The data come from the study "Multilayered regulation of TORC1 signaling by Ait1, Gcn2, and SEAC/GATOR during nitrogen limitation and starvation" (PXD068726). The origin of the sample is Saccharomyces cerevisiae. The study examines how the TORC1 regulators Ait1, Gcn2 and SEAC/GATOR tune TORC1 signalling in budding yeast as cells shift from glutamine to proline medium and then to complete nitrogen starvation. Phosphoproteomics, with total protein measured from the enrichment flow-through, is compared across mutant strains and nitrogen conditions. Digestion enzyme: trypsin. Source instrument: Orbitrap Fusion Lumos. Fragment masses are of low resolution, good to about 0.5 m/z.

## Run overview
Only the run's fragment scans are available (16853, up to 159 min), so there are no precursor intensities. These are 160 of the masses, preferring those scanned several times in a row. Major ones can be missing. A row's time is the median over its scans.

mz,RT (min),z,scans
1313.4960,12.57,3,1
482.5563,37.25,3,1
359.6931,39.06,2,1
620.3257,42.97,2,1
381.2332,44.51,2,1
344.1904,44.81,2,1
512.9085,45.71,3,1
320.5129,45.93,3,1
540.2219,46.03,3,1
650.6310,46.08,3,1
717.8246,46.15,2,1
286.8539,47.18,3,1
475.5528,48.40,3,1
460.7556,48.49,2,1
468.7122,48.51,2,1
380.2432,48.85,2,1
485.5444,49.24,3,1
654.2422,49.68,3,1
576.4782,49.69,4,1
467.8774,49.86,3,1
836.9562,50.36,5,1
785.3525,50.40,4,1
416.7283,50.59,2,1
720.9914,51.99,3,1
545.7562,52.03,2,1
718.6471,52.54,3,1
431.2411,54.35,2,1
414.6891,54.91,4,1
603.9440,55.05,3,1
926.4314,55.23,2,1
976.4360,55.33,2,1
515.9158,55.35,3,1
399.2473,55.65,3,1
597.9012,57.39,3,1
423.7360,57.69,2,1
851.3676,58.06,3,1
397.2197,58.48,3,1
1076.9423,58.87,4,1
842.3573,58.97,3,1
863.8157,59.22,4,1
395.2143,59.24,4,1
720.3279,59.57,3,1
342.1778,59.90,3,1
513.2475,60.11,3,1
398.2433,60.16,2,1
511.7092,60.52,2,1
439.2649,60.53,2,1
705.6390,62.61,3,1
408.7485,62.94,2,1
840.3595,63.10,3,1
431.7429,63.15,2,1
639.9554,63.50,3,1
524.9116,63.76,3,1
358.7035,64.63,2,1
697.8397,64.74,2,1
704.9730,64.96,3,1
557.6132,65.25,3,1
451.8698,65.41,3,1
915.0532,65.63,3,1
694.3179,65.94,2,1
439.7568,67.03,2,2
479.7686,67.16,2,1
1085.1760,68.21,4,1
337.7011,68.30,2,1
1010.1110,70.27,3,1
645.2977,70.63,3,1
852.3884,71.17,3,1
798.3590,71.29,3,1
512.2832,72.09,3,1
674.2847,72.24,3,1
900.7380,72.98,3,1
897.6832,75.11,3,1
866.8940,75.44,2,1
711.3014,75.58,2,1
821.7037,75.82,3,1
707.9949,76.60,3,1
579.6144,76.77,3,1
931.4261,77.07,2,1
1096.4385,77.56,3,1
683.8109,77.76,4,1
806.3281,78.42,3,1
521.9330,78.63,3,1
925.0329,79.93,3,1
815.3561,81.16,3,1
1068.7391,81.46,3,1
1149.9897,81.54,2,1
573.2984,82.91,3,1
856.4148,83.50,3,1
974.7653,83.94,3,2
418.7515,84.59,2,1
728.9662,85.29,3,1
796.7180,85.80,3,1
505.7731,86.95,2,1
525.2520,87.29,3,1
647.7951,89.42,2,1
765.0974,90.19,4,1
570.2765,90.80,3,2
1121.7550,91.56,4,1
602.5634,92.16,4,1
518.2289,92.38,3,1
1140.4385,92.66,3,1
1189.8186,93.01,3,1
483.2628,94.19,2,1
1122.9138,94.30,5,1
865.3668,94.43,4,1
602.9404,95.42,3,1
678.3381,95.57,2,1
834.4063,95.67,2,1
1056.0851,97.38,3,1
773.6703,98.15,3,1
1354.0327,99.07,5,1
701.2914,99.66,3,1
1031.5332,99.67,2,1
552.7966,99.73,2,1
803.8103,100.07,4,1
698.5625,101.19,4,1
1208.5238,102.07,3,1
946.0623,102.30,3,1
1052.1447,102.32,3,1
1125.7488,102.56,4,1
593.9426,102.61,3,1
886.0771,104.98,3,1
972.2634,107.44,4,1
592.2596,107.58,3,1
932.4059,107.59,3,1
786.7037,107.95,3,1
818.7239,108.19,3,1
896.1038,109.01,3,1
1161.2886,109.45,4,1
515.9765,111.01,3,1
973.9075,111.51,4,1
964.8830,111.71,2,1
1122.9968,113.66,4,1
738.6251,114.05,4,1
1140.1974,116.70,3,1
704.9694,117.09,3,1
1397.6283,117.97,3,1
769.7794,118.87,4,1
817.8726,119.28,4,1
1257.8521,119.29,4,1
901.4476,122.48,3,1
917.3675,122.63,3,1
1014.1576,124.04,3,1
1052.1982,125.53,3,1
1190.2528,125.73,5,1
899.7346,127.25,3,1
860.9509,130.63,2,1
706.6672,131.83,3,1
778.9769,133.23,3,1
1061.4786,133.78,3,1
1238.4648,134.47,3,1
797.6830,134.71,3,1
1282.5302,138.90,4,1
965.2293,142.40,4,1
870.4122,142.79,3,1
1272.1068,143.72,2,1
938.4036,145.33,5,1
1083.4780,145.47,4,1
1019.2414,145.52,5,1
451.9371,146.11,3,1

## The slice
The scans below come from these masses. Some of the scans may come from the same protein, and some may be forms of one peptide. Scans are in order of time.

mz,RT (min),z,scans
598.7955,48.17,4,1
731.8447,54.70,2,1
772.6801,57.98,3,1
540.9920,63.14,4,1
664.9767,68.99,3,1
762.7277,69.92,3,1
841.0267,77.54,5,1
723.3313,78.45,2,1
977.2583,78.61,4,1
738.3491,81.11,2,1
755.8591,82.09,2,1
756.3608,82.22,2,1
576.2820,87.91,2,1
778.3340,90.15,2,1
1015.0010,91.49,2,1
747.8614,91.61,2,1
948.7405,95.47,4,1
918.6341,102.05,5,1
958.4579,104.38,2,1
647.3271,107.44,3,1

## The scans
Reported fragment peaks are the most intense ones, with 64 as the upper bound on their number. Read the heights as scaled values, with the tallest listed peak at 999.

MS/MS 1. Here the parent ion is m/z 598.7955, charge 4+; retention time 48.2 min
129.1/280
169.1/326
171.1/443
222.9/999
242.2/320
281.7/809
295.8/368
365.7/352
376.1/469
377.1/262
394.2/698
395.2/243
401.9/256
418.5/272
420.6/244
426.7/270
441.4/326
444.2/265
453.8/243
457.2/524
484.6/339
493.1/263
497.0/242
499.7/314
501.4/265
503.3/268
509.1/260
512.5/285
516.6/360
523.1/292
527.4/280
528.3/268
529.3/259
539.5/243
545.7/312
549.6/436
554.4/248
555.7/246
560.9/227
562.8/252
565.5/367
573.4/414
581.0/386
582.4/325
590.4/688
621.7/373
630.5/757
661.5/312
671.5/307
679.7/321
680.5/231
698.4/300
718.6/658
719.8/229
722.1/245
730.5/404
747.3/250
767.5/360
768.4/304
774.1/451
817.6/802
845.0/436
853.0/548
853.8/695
Candidate sequences:
- HQQPVASSTVNSNKS[+79.9663]STDIRR - 35%
- HQQPVASSTVNS[+79.9663]NKSSTDIRR - 25%
- HQQPVASSTVNSNKSS[+79.9663]TDIRR - 15%
- HQQPVASSTVNSNKSST[+79.9663]DIRR - 10%
Ions assigned (best match): 444.2 -> y3+ | 747.3 -> y6+ | 394.2 -> b3+ | 590.4 -> b5+ | 295.8 -> b5++ | 661.5 -> b6+ | 418.5 -> b8++ | 395.2 -> b3+ iso1

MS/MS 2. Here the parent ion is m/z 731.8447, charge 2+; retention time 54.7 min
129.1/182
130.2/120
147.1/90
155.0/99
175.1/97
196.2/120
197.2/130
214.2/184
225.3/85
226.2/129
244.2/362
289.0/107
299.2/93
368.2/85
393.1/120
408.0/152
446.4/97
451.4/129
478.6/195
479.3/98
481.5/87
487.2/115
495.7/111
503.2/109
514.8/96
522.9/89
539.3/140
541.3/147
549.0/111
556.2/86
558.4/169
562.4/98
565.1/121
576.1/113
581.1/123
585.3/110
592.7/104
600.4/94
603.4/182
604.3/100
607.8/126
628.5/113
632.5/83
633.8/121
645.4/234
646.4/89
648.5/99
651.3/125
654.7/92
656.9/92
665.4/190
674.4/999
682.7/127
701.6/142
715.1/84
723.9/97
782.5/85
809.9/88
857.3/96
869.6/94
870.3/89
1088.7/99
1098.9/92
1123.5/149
Candidate sequences:
- QINS[+79.9663]ASHSLSNPK - 90%
- QINSAS[+79.9663]HSLSNPK - 5%
Ions assigned (best match): 147.1 -> y1+ | 244.2 -> y2+ | 558.4 -> y5+ | 645.4 -> y6+ | 782.5 -> y7+ | 869.6 -> y8+ | 129.1 -> y1-H2O+ | 226.2 -> y2-H2O+ | 541.3 -> y5-NH3+ | 1123.5 -> y11-H3PO4+ | 214.2 -> a2+ | 646.4 -> y6+ iso1

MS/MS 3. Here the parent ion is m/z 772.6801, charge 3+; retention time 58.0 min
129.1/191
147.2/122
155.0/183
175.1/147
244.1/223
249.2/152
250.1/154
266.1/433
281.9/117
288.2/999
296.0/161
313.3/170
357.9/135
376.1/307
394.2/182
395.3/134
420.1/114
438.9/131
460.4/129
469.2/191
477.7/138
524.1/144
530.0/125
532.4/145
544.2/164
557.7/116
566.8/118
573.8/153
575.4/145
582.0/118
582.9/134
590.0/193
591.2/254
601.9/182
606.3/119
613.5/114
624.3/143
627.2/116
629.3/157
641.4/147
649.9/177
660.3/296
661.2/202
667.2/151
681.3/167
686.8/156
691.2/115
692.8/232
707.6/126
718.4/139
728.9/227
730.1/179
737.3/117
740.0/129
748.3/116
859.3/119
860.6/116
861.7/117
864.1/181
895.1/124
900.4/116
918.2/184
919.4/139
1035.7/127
Candidate sequences:
- HQQPVASSTVNS[+79.9663]NKS[+79.9663]STDIR - 50%
- HQQPVASSTVNS[+79.9663]NKSS[+79.9663]TDIR - 10%
- HQQPVASST[+79.9663]VNSNKS[+79.9663]STDIR - 10%
- HQQPVASS[+79.9663]TVNSNKS[+79.9663]STDIR - 5%
Ions assigned (best match): 175.1 -> y1+ | 288.2 -> y2+ | 591.2 -> y5+ | 641.4 -> y10++ | 266.1 -> b2+ | 394.2 -> b3+ | 748.3 -> b7+ | 575.4 -> b11++ | 660.3 -> y6-H3PO4+ | 376.1 -> b3-H2O+

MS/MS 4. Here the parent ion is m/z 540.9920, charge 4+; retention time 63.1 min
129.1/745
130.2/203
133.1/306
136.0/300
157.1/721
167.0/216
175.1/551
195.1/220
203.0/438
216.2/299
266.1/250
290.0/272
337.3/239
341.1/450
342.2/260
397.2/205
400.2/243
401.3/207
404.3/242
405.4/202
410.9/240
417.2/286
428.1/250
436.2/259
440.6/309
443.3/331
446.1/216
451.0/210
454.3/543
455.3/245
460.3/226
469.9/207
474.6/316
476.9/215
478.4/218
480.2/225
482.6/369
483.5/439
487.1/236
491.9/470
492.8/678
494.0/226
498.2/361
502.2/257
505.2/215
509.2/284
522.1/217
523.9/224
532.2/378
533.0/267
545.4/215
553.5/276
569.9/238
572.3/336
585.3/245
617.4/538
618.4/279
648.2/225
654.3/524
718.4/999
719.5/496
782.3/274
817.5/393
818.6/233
Candidate sequences:
- SDSKTPNS[+79.9663]GTC[+57.0215]EVTYIGHK - 35%
- SDSKT[+79.9663]PNSGTC[+57.0215]EVTYIGHK - 30%
- SDSKTPNSGT[+79.9663]C[+57.0215]EVTYIGHK - 10%
- SDS[+79.9663]KTPNSGTC[+57.0215]EVTYIGHK - 5%
Ions assigned (best match): 341.1 -> y3+ | 454.3 -> y4+ | 617.4 -> y5+ | 718.4 -> y6+ | 817.5 -> y7+ | 203.0 -> b2+ | 129.1 -> y1-H2O+ | 502.2 -> b5-NH3+ | 175.1 -> a2+ | 400.2 -> b4-H2O+ or b8-H3PO4++ | 136.0 -> Imm-Y | 618.4 -> y5+ iso1 | 719.5 -> y6+ iso1 | 818.6 -> y7+ iso1

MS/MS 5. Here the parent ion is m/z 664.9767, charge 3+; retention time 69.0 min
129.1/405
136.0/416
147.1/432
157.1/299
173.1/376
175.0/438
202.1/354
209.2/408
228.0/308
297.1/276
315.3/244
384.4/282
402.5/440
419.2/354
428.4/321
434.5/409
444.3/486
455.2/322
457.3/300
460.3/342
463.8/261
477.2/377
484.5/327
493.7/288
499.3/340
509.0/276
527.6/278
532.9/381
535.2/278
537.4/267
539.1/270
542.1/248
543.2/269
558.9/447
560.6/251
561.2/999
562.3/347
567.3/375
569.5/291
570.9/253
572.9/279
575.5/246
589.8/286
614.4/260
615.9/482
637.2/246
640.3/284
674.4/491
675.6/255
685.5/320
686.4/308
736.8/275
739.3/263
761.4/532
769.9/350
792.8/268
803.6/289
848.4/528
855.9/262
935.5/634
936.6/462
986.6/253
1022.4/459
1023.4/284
Candidate sequences:
- RASSS[+79.9663]SNNSSSSSITTALR - 30%
- RASS[+79.9663]SSNNSSSSSITTALR - 25%
- RASSSS[+79.9663]NNSSSSSITTALR - 20%
- RAS[+79.9663]SSSNNSSSSSITTALR - 15%
Ions assigned (best match): 175.0 -> y1+ | 460.3 -> y4+ | 561.2 -> y5+ | 674.4 -> y6+ | 761.4 -> y7+ | 848.4 -> y8+ | 935.5 -> y9+ | 1022.4 -> y10+ | 228.0 -> b2+ | 315.3 -> b3+ | 157.1 -> y1-H2O+ | 543.2 -> y5-H2O+ | 297.1 -> b3-H2O+ | 129.1 -> a1+ | 562.3 -> y5+ iso1 | 675.6 -> y6+ iso1 | 936.6 -> y9+ iso1 | 1023.4 -> y10+ iso1

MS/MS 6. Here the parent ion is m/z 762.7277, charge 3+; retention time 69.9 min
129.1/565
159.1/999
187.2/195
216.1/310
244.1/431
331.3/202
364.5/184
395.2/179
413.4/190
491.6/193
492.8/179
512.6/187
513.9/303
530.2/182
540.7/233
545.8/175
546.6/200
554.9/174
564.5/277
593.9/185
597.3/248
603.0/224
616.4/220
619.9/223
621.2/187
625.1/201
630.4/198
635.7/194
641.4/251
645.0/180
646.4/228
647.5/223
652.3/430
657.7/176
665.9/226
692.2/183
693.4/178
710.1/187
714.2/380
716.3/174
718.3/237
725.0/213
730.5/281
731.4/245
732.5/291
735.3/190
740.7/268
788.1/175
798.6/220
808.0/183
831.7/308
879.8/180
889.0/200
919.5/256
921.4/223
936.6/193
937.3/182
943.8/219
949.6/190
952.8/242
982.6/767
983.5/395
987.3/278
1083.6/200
Candidate sequences:
- SKTSPIIS[+79.9663]TAHTPQQVAQSPK - 45%
- SKTSPIIST[+79.9663]AHTPQQVAQSPK - 25%
- SKTS[+79.9663]PIISTAHTPQQVAQSPK - 15%
- SKTSPIISTAHT[+79.9663]PQQVAQSPK - 10%
Ions assigned (best match): 244.1 -> y2+ | 331.3 -> y3+ | 530.2 -> y5+ | 982.6 -> y9+ | 1083.6 -> y10+ | 646.4 -> y12++ | 216.1 -> b2+ | 159.1 -> b3++ | 364.5 -> b7++ | 714.2 -> b20+++ | 129.1 -> y1-H2O+ | 788.1 -> y15-H3PO4++ | 936.6 -> y18-H3PO4++ | 597.3 -> b6-NH3+ | 652.3 -> b13-H3PO4++ | 716.3 -> b14-H3PO4++ | 983.5 -> y9+ iso1

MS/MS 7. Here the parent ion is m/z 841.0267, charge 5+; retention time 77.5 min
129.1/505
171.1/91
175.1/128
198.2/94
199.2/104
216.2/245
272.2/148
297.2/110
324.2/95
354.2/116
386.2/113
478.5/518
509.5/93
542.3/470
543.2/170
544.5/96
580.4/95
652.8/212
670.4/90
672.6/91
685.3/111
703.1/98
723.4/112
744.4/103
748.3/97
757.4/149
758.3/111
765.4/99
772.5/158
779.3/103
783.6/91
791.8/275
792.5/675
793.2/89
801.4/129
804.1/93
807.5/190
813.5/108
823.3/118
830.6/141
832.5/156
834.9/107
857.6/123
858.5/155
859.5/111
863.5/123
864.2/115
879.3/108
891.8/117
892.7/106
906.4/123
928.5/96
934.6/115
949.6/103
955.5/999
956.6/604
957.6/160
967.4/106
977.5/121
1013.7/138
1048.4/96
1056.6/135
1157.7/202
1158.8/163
Candidate sequences:
- SKTS[+79.9663]PIISTAHTPQQVAQS[+79.9663]PKAPAQETVTTPTSKPAQAR - 45%
- SKTS[+79.9663]PIISTAHTPQQVAQSPKAPAQET[+79.9663]VTTPTSKPAQAR - 20%
Ions assigned (best match): 175.1 -> y1+ | 542.3 -> y5+ | 670.4 -> y6+ | 757.4 -> y7+ | 858.5 -> y8+ | 955.5 -> y9+ | 478.5 -> y9++ | 1056.6 -> y10+ | 1157.7 -> y11+ | 792.5 -> y22+++ | 216.2 -> b2+ | 807.5 -> b7+ | 765.4 -> b14++ | 198.2 -> b2-H2O+ | 199.2 -> b2-NH3+ | 386.2 -> b4-H3PO4+ | 977.5 -> b9-H2O+ | 652.8 -> b12++ or b13-H3PO4++ | 543.2 -> y5+ iso1 | 956.6 -> y9+ iso1 | 1158.8 -> y11+ iso1

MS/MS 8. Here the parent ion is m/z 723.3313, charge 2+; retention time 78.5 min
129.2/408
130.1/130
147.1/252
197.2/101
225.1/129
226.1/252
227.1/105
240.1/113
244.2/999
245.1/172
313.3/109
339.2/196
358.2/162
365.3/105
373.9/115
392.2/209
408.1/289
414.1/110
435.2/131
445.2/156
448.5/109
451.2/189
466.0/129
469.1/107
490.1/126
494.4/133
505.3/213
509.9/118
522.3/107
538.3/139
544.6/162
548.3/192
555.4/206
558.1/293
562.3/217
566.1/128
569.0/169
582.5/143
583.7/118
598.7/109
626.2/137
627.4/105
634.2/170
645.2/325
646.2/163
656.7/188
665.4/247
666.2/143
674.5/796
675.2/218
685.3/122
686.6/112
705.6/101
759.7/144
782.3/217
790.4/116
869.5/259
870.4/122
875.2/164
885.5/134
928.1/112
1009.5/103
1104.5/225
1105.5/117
Compared with scan 2, the neutral mass is about 17.03 Da lighter. Shared peaks include that scan's y1+, y2+, y6+, y7+ and y8+.
Candidate sequences:
- [-17.0265]-QINS[+79.9663]ASHSLSNPK - 98%
Ions assigned: 147.1 -> y1+ | 244.2 -> y2+ | 358.2 -> y3+ | 445.2 -> y4+ | 645.2 -> y6+ | 782.3 -> y7+ | 869.5 -> y8+ | 435.2 -> y8++ | 225.1 -> b2+ | 339.2 -> b3+ | 129.2 -> y1-H2O+ | 226.1 -> y2-H2O+ | 1009.5 -> y10-H3PO4+ | 408.1 -> b4-H3PO4+ | 790.4 -> b8-H3PO4+ | 1104.5 -> b11-H3PO4+ | 197.2 -> a2+ | 674.5 -> precursor-H3PO4++ | 870.4 -> y8+ iso1 | 1105.5 -> b11-H3PO4+ iso1

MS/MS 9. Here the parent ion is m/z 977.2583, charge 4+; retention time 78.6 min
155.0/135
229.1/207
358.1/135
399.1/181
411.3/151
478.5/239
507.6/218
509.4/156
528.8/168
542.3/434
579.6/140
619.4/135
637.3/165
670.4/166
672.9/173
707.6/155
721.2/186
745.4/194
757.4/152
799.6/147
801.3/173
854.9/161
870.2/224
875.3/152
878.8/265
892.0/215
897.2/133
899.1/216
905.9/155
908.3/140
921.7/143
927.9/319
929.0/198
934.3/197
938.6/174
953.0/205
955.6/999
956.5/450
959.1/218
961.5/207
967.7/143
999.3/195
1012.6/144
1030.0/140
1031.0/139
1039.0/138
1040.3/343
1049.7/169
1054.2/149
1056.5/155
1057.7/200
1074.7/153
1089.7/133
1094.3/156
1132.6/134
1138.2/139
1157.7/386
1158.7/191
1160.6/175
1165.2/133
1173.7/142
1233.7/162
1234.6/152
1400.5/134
Candidate sequences:
- TSPIISTAHTPQQVAQS[+79.9663]PKAPAQETVTTPTSKPAQAR - 55%
- TSPIISTAHT[+79.9663]PQQVAQSPKAPAQETVTTPTSKPAQAR - 15%
- TS[+79.9663]PIISTAHTPQQVAQSPKAPAQETVTTPTSKPAQAR - 5%
Ions assigned (best match): 542.3 -> y5+ | 670.4 -> y6+ | 757.4 -> y7+ | 955.6 -> y9+ | 478.5 -> y9++ | 1056.5 -> y10+ | 528.8 -> y10++ | 1157.7 -> y11+ | 579.6 -> y11++ | 927.9 -> y18++ | 1040.3 -> y20++ | 1132.6 -> y32+++ | 399.1 -> b4+ | 908.3 -> b9+ | 229.1 -> y2-NH3+ | 938.6 -> y9-NH3+ | 1074.7 -> y21-H3PO4++ | 1400.5 -> y27-H3PO4++ or y26++ | 953.0 -> precursor-H3PO4++++ | 956.5 -> y9+ iso1 | 1158.7 -> y11+ iso1

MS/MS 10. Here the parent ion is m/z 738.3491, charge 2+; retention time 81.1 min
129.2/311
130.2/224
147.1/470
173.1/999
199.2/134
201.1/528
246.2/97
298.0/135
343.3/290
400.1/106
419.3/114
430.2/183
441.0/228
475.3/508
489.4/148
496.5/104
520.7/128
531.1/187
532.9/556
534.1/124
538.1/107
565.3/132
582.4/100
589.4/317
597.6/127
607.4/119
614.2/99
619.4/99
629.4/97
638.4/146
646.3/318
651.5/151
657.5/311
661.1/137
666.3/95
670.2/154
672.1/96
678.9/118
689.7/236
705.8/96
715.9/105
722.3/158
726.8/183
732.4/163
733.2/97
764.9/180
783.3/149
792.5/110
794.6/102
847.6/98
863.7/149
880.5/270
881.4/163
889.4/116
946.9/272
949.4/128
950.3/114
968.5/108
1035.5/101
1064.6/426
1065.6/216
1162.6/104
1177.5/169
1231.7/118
Candidate sequences:
- SLLDS[+79.9663]PHDTSPVK - 99%
Ions assigned: 147.1 -> y1+ | 246.2 -> y2+ | 343.3 -> y3+ | 430.2 -> y4+ | 646.3 -> y6+ | 783.3 -> y7+ | 880.5 -> y8+ | 441.0 -> y8++ | 1162.6 -> y10+ | 638.4 -> y11++ | 201.1 -> b2+ | 129.2 -> y1-H2O+ | 949.4 -> y9-H3PO4+ | 1064.6 -> y10-H3PO4+ | 532.9 -> y10-H3PO4++ | 1177.5 -> y11-H3PO4+ | 589.4 -> y11-H3PO4++ | 732.4 -> b7-H3PO4+ | 1035.5 -> b10-H3PO4+ | 1231.7 -> b12-H3PO4+ | 173.1 -> a2+ | 733.2 -> b7-H3PO4+ iso1 | 881.4 -> y8+ iso1 | 1065.6 -> y10-H3PO4+ iso1

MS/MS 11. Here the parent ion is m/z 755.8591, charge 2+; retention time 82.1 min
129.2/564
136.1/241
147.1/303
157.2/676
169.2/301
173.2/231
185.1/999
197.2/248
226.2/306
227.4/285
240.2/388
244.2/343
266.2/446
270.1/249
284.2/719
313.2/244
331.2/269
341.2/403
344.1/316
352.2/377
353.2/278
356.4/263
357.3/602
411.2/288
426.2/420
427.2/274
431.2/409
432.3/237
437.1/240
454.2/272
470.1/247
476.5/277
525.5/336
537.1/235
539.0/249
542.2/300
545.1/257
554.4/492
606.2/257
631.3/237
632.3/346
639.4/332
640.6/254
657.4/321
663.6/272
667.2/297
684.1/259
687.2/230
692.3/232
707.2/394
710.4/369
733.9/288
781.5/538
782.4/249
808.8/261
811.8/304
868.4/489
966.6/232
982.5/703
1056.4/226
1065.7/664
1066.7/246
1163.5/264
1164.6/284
Candidate sequences:
- SPVM[+15.9949]NSAANVS[+79.9663]PLK - 99%
Ions assigned: 147.1 -> y1+ | 357.3 -> y3+ | 966.6 -> y9+ | 185.1 -> b2+ | 284.2 -> b3+ | 431.2 -> b4+ | 545.1 -> b5+ | 632.3 -> b6+ | 129.2 -> y1-H2O+ | 426.2 -> y4-H3PO4+ | 639.4 -> y6-H3PO4+ | 710.4 -> y7-H3PO4+ | 781.5 -> y8-H3PO4+ | 868.4 -> y9-H3PO4+ | 982.5 -> y10-H3PO4+ | 266.2 -> b3-H2O+ | 157.2 -> a2+ | 663.6 -> y13-H3PO4++ or y12++ | 707.2 -> precursor-H3PO4++ | 782.4 -> y8-H3PO4+ iso1

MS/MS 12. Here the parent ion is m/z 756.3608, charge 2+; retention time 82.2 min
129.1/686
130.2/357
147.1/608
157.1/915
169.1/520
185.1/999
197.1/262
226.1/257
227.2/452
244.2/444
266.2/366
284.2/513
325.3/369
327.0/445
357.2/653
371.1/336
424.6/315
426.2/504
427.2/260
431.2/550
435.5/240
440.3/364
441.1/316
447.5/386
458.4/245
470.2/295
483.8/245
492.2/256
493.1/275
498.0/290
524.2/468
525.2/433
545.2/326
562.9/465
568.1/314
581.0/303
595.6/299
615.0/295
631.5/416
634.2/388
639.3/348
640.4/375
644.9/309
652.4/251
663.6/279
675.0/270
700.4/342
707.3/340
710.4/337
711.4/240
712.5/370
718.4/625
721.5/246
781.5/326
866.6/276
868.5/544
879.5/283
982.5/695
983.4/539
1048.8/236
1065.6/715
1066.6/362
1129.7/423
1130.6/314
Candidate sequences:
- SPVM[+15.9949]NSAANVS[+79.9663]PLK selected as M+1 - 90%
Ions assigned: 147.1 -> y1+ | 357.2 -> y3+ | 524.2 -> y4+ | 879.5 -> y8+ | 440.3 -> y8++ | 483.8 -> y9++ | 712.5 -> y13++ | 185.1 -> b2+ | 284.2 -> b3+ | 431.2 -> b4+ | 545.2 -> b5+ | 129.1 -> y1-H2O+ | 639.3 -> y6-H3PO4+ | 710.4 -> y7-H3PO4+ | 781.5 -> y8-H3PO4+ | 868.5 -> y9-H3PO4+ | 982.5 -> y10-H3PO4+ | 615.0 -> y12-H3PO4++ | 266.2 -> b3-H2O+ | 157.1 -> a2+ | 663.6 -> y12++ or y13-H3PO4++ | 707.3 -> precursor-H3PO4++ | 983.4 -> y10-H3PO4+ iso1

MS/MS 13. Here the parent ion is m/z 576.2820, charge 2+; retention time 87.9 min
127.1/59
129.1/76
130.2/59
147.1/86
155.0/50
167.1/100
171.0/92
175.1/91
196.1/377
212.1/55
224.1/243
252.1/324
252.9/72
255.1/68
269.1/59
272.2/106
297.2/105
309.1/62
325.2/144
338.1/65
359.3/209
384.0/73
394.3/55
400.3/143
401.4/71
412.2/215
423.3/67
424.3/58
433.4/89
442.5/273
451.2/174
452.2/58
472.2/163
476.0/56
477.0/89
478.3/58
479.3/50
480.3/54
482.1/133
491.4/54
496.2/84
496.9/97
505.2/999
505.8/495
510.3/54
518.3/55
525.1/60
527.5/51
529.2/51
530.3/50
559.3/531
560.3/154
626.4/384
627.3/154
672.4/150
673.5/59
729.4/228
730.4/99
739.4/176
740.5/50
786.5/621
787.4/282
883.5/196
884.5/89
Candidate sequences:
- TS[+79.9663]PGGLSISPR - 85%
- T[+79.9663]SPGGLSISPR - 10%
Ions assigned (best match): 175.1 -> y1+ | 272.2 -> y2+ | 359.3 -> y3+ | 472.2 -> y4+ | 559.3 -> y5+ | 672.4 -> y6+ | 729.4 -> y7+ | 786.5 -> y8+ | 883.5 -> y9+ | 442.5 -> y9++ | 269.1 -> b2+ | 423.3 -> b4+ | 480.3 -> b5+ | 255.1 -> y2-NH3+ | 433.4 -> y9-H2O++ | 477.0 -> y10-H3PO4++ | 171.0 -> b2-H3PO4+ | 325.2 -> b4-H3PO4+ | 338.1 -> a3+ | 560.3 -> y5+ iso1 | 673.5 -> y6+ iso1 | 730.4 -> y7+ iso1 | 787.4 -> y8+ iso1 | 884.5 -> y9+ iso1

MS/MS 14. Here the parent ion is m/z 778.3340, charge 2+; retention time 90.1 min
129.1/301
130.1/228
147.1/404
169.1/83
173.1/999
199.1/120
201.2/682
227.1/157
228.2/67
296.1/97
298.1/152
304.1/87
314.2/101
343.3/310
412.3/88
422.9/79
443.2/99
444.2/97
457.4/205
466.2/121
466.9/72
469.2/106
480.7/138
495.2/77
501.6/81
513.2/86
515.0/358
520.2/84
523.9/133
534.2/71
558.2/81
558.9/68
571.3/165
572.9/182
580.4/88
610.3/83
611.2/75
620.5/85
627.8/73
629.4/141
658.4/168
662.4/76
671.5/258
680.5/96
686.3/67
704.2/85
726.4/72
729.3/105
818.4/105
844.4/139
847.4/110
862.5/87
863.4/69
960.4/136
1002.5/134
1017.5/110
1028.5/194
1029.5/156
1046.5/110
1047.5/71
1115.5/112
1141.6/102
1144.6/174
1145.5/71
Relative to scan 10, this peptide measures about 79.97 Da heavier. Shared peaks include scan 10's b2+, y1+ and y3+. Shifted by that mass, divided by the ion's charge: scan 10's y6+ to 726.4, y8+ to 960.4, y8++ to 480.7.
Candidate sequences:
- SLLDS[+79.9663]PHDTS[+79.9663]PVK - 90%
- SLLDS[+79.9663]PHDT[+79.9663]SPVK - 5%
Ions assigned (best match): 147.1 -> y1+ | 343.3 -> y3+ | 726.4 -> y6+ | 960.4 -> y8+ | 480.7 -> y8++ | 201.2 -> b2+ | 314.2 -> b3+ | 1046.5 -> b9+ | 523.9 -> b9++ | 129.1 -> y1-H2O+ | 412.3 -> y4-H3PO4+ | 513.2 -> y5-H3PO4+ | 862.5 -> y8-H3PO4+ | 1144.6 -> y10-H3PO4+ | 572.9 -> y10-H3PO4++ | 629.4 -> y11-H3PO4++ | 296.1 -> b3-H2O+ | 847.4 -> b8-H3PO4+ | 1028.5 -> b9-H2O+ | 1115.5 -> b10-H3PO4+ | 558.2 -> b10-H3PO4++ | 173.1 -> a2+ | 515.0 -> b9-H2O++ or y9-H3PO4++ | 729.3 -> precursor-H3PO4++ | 1047.5 -> b9+ iso1 | 1145.5 -> y10-H3PO4+ iso1

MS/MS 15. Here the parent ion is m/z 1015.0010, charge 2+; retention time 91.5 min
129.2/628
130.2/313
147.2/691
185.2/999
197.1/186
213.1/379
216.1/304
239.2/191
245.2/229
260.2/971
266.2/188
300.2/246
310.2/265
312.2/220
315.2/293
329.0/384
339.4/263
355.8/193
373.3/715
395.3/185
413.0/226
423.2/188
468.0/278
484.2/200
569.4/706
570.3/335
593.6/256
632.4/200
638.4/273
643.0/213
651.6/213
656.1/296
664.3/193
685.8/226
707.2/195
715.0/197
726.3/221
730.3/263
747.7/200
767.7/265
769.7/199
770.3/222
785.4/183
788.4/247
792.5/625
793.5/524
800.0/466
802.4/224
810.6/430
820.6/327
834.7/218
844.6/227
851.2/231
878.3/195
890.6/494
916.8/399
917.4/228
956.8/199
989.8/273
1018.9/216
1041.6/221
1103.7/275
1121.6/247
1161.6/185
Candidate sequences:
- LVSGATNSNS[+79.9663]KPGS[+79.9663]PVILK - 40%
- LVSGATNS[+79.9663]NSKPGS[+79.9663]PVILK - 30%
- LVSGAT[+79.9663]NSNSKPGS[+79.9663]PVILK - 15%
- LVS[+79.9663]GATNSNSKPGS[+79.9663]PVILK - 10%
Ions assigned (best match): 147.2 -> y1+ | 260.2 -> y2+ | 373.3 -> y3+ | 569.4 -> y5+ | 890.6 -> y8+ | 593.6 -> y10++ | 213.1 -> b2+ | 300.2 -> b3+ | 730.3 -> b8+ | 844.6 -> b9+ | 129.2 -> y1-H2O+ | 638.4 -> y6-H3PO4+ | 792.5 -> y8-H3PO4+ | 1041.6 -> b11-H3PO4+ | 185.2 -> a2+ | 570.3 -> y5+ iso1

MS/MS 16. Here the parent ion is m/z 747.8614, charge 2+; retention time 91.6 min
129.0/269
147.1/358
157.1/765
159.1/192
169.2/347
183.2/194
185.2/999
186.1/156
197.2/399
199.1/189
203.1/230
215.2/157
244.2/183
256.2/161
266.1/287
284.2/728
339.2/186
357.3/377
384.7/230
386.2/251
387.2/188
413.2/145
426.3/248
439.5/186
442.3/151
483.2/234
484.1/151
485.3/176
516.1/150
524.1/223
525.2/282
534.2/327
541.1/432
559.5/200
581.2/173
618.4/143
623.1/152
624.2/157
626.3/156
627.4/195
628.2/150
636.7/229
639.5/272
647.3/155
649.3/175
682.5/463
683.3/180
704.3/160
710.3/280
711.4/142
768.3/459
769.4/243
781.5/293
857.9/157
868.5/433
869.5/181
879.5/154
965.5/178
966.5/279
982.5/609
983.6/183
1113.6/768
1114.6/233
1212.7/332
Relative to scan 11, the neutral mass is about 16.00 Da lighter. The peaks in common include scan 11's b2+, b3+, y1+, y3+ and y9+.
Candidate sequences:
- SPVMNSAANVS[+79.9663]PLK - 99%
Ions assigned: 147.1 -> y1+ | 357.3 -> y3+ | 524.1 -> y4+ | 879.5 -> y8+ | 966.5 -> y9+ | 541.1 -> y10++ | 704.3 -> y13++ | 185.2 -> b2+ | 284.2 -> b3+ | 129.0 -> y1-H2O+ | 339.2 -> y3-H2O+ | 426.3 -> y4-H3PO4+ | 781.5 -> y8-H3PO4+ | 868.5 -> y9-H3PO4+ | 982.5 -> y10-H3PO4+ | 1113.6 -> y11-H3PO4+ | 1212.7 -> y12-H3PO4+ | 266.1 -> b3-H2O+ | 157.1 -> a2+ | 256.2 -> a3+ | 869.5 -> y9-H3PO4+ iso1 | 983.6 -> y10-H3PO4+ iso1 | 1114.6 -> y11-H3PO4+ iso1

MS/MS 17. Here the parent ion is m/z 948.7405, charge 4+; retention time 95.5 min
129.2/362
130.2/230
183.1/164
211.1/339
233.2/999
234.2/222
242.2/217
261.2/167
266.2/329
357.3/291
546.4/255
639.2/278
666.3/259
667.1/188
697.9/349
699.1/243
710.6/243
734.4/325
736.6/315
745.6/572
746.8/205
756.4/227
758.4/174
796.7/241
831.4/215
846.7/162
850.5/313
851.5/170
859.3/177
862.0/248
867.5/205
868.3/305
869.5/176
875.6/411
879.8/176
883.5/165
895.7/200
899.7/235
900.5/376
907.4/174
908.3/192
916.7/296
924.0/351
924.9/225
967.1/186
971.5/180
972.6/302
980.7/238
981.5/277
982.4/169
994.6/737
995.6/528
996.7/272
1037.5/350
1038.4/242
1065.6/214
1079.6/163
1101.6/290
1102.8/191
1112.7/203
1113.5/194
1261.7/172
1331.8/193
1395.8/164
Candidate sequences:
- FIPSRPAPKPPSSASASAPIIKS[+79.9663]PVM[+15.9949]NSAANVS[+79.9663]PLK selected as M+1 - 85%
Ions assigned: 357.3 -> y3+ | 916.7 -> y16++ | 261.2 -> b2+ | 994.6 -> b9+ | 546.4 -> b10++ | 796.7 -> b16++ | 875.6 -> b18++ | 980.7 -> b20++ | 1037.5 -> b21++ | 129.2 -> y1-H2O+ | 242.2 -> y2-H2O+ | 710.6 -> y7-H3PO4+ | 972.6 -> y18-H3PO4++ | 233.2 -> a2+ | 734.4 -> y20+++ or b22+++ | 995.6 -> b9+ iso1

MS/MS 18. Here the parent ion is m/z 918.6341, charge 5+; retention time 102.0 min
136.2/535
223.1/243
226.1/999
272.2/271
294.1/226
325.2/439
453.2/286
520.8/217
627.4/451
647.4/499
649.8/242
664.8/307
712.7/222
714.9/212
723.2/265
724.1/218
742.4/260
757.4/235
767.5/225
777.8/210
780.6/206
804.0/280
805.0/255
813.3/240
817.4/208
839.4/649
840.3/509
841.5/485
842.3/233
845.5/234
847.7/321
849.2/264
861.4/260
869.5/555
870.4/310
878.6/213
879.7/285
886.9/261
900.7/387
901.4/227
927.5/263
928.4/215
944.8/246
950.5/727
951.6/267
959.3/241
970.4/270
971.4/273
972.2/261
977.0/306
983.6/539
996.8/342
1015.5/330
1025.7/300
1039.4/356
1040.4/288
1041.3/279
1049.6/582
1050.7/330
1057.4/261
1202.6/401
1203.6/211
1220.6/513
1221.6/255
Candidate sequences:
- NNSHC[+57.0215]EVESYPQVPPVTHDIHKS[+79.9663]PTLHSTS[+79.9663]PLPDEIIPR selected as M+1 - 40%
- NNSHC[+57.0215]EVESYPQVPPVTHDIHKS[+79.9663]PTLHS[+79.9663]TSPLPDEIIPR selected as M+1 - 10%
- NNSHC[+57.0215]EVESYPQVPPVTHDIHKS[+79.9663]PTLHST[+79.9663]SPLPDEIIPR selected as M+1 - 5%
- NNSHC[+57.0215]EVESYPQVPPVTHDIHKSPTLHS[+79.9663]TS[+79.9663]PLPDEIIPR selected as M+1 - 5%
Ions assigned (best match): 272.2 -> y2+ | 627.4 -> y5+ | 839.4 -> y7+ | 1049.6 -> y9+ | 1015.5 -> y26+++ | 453.2 -> b4+ | 970.4 -> b8+ | 1057.4 -> b9+ | 1220.6 -> b10+ | 1025.7 -> y18-H3PO4++ | 1039.4 -> b9-H2O+ | 742.4 -> y6+ or b6+ | 136.2 -> Imm-Y | 1040.4 -> b9-H2O+ iso1 | 1050.7 -> y9+ iso1 | 1221.6 -> b10+ iso1

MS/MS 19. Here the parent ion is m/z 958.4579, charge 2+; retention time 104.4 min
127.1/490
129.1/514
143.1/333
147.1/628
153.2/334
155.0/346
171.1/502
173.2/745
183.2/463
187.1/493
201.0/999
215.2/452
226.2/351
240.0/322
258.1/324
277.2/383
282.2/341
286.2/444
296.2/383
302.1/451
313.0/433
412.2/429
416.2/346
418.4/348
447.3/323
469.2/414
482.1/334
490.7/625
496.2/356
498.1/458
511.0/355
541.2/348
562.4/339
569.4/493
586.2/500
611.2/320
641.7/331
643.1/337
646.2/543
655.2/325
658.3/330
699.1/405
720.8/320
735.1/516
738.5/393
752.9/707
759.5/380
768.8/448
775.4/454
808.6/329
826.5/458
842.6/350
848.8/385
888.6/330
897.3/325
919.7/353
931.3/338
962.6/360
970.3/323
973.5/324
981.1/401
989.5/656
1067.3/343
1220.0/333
Candidate sequences:
- LSLTDS[+79.9663]TETIENNATVK - 40%
- LSLT[+79.9663]DSTETIENNATVK - 25%
- LSLTDST[+79.9663]ETIENNATVK - 15%
- LS[+79.9663]LTDSTETIENNATVK - 10%
Ions assigned (best match): 147.1 -> y1+ | 646.2 -> y6+ | 775.4 -> y7+ | 989.5 -> y9+ | 201.0 -> b2+ | 129.1 -> y1-H2O+ | 173.2 -> a2+ | 286.2 -> a3+

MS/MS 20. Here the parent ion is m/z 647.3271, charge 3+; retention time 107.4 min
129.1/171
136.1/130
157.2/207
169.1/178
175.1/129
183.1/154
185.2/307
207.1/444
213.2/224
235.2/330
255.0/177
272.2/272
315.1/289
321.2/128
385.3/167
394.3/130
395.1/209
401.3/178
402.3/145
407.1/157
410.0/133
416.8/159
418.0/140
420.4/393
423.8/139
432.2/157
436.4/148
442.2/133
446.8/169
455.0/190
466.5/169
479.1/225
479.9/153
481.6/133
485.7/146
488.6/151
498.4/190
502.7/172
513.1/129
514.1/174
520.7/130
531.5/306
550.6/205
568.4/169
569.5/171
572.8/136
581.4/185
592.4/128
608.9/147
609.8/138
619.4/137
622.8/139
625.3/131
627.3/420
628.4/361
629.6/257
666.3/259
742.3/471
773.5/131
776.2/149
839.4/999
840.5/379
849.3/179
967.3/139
Candidate sequences:
- SPTLHSTS[+79.9663]PLPDEIIPR - 55%
- SPT[+79.9663]LHSTSPLPDEIIPR - 15%
- S[+79.9663]PTLHSTSPLPDEIIPR - 10%
- SPTLHS[+79.9663]TSPLPDEIIPR - 10%
Ions assigned (best match): 175.1 -> y1+ | 272.2 -> y2+ | 385.3 -> y3+ | 498.4 -> y4+ | 627.3 -> y5+ | 742.3 -> y6+ | 839.4 -> y7+ | 420.4 -> y7++ | 608.9 -> y10++ | 185.2 -> b2+ | 157.2 -> a2+ or y1-H2O+ | 840.5 -> y7+ iso1

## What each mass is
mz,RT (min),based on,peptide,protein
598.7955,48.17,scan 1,HQQPVASSTVNSNKS[+79.9663]STDIRR (only a guess),"STE20, if the peptide is right"
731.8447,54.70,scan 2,QINS[+79.9663]ASHSLSNPK (site uncertain),STE20
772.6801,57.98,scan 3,HQQPVASSTVNS[+79.9663]NKS[+79.9663]STDIR (only a guess),"STE20, if the peptide is right"
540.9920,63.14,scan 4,SDSKTPNS[+79.9663]GTC[+57.0215]EVTYIGHK (site uncertain),TUP1
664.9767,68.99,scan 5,RASSS[+79.9663]SNNSSSSSITTALR (site uncertain),STE20
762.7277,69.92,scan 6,SKTSPIIS[+79.9663]TAHTPQQVAQSPK (site uncertain),STE20
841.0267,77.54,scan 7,SKTS[+79.9663]PIISTAHTPQQVAQS[+79.9663]PKAPAQETVTTPTSKPAQAR (only a guess),"STE20, if the peptide is right"
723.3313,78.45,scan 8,[-17.0265]-QINS[+79.9663]ASHSLSNPK,STE20
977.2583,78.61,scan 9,TSPIISTAHTPQQVAQS[+79.9663]PKAPAQETVTTPTSKPAQAR (uncertain),"STE20, if the peptide is right"
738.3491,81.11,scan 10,SLLDS[+79.9663]PHDTSPVK,ACE2
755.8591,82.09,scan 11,SPVM[+15.9949]NSAANVS[+79.9663]PLK,STE20
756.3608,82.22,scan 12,SPVM[+15.9949]NSAANVS[+79.9663]PLK selected as M+1,STE20
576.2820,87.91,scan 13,TS[+79.9663]PGGLSISPR (site uncertain),ACE2
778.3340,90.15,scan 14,SLLDS[+79.9663]PHDTS[+79.9663]PVK (site uncertain),ACE2
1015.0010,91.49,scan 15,LVSGATNSNS[+79.9663]KPGS[+79.9663]PVILK (site uncertain),ACE2
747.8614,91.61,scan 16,SPVMNSAANVS[+79.9663]PLK,STE20
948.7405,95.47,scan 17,FIPSRPAPKPPSSASASAPIIKS[+79.9663]PVM[+15.9949]NSAANVS[+79.9663]PLK selected as M+1,STE20
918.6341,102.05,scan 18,NNSHC[+57.0215]EVESYPQVPPVTHDIHKS[+79.9663]PTLHSTS[+79.9663]PLPDEIIPR selected as M+1 (only a guess),"ACE2, if the peptide is right"
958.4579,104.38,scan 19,LSLTDS[+79.9663]TETIENNATVK (site uncertain),STE20
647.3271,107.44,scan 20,SPTLHSTS[+79.9663]PLPDEIIPR (site uncertain),ACE2

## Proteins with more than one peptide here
- Scans 2, 5, 6, 8, 11, 12, 16, 17 and 19: 6 peptides of Serine/threonine-protein kinase STE20 (STE20, Q03497). These scans cover residues 164-180, 221-233, 318-336, 470-505 and 544-564 of its 939 residues. Scans 1, 3, 7 and 9 may belong here too.
- Scans 10, 13, 14, 15 and 20: 4 peptides of Metallothionein expression activator (ACE2, P21192). These scans cover residues 240-258, 384-394, 557-573 and 705-717 of its 770 residues. Scan 18 may belong here too.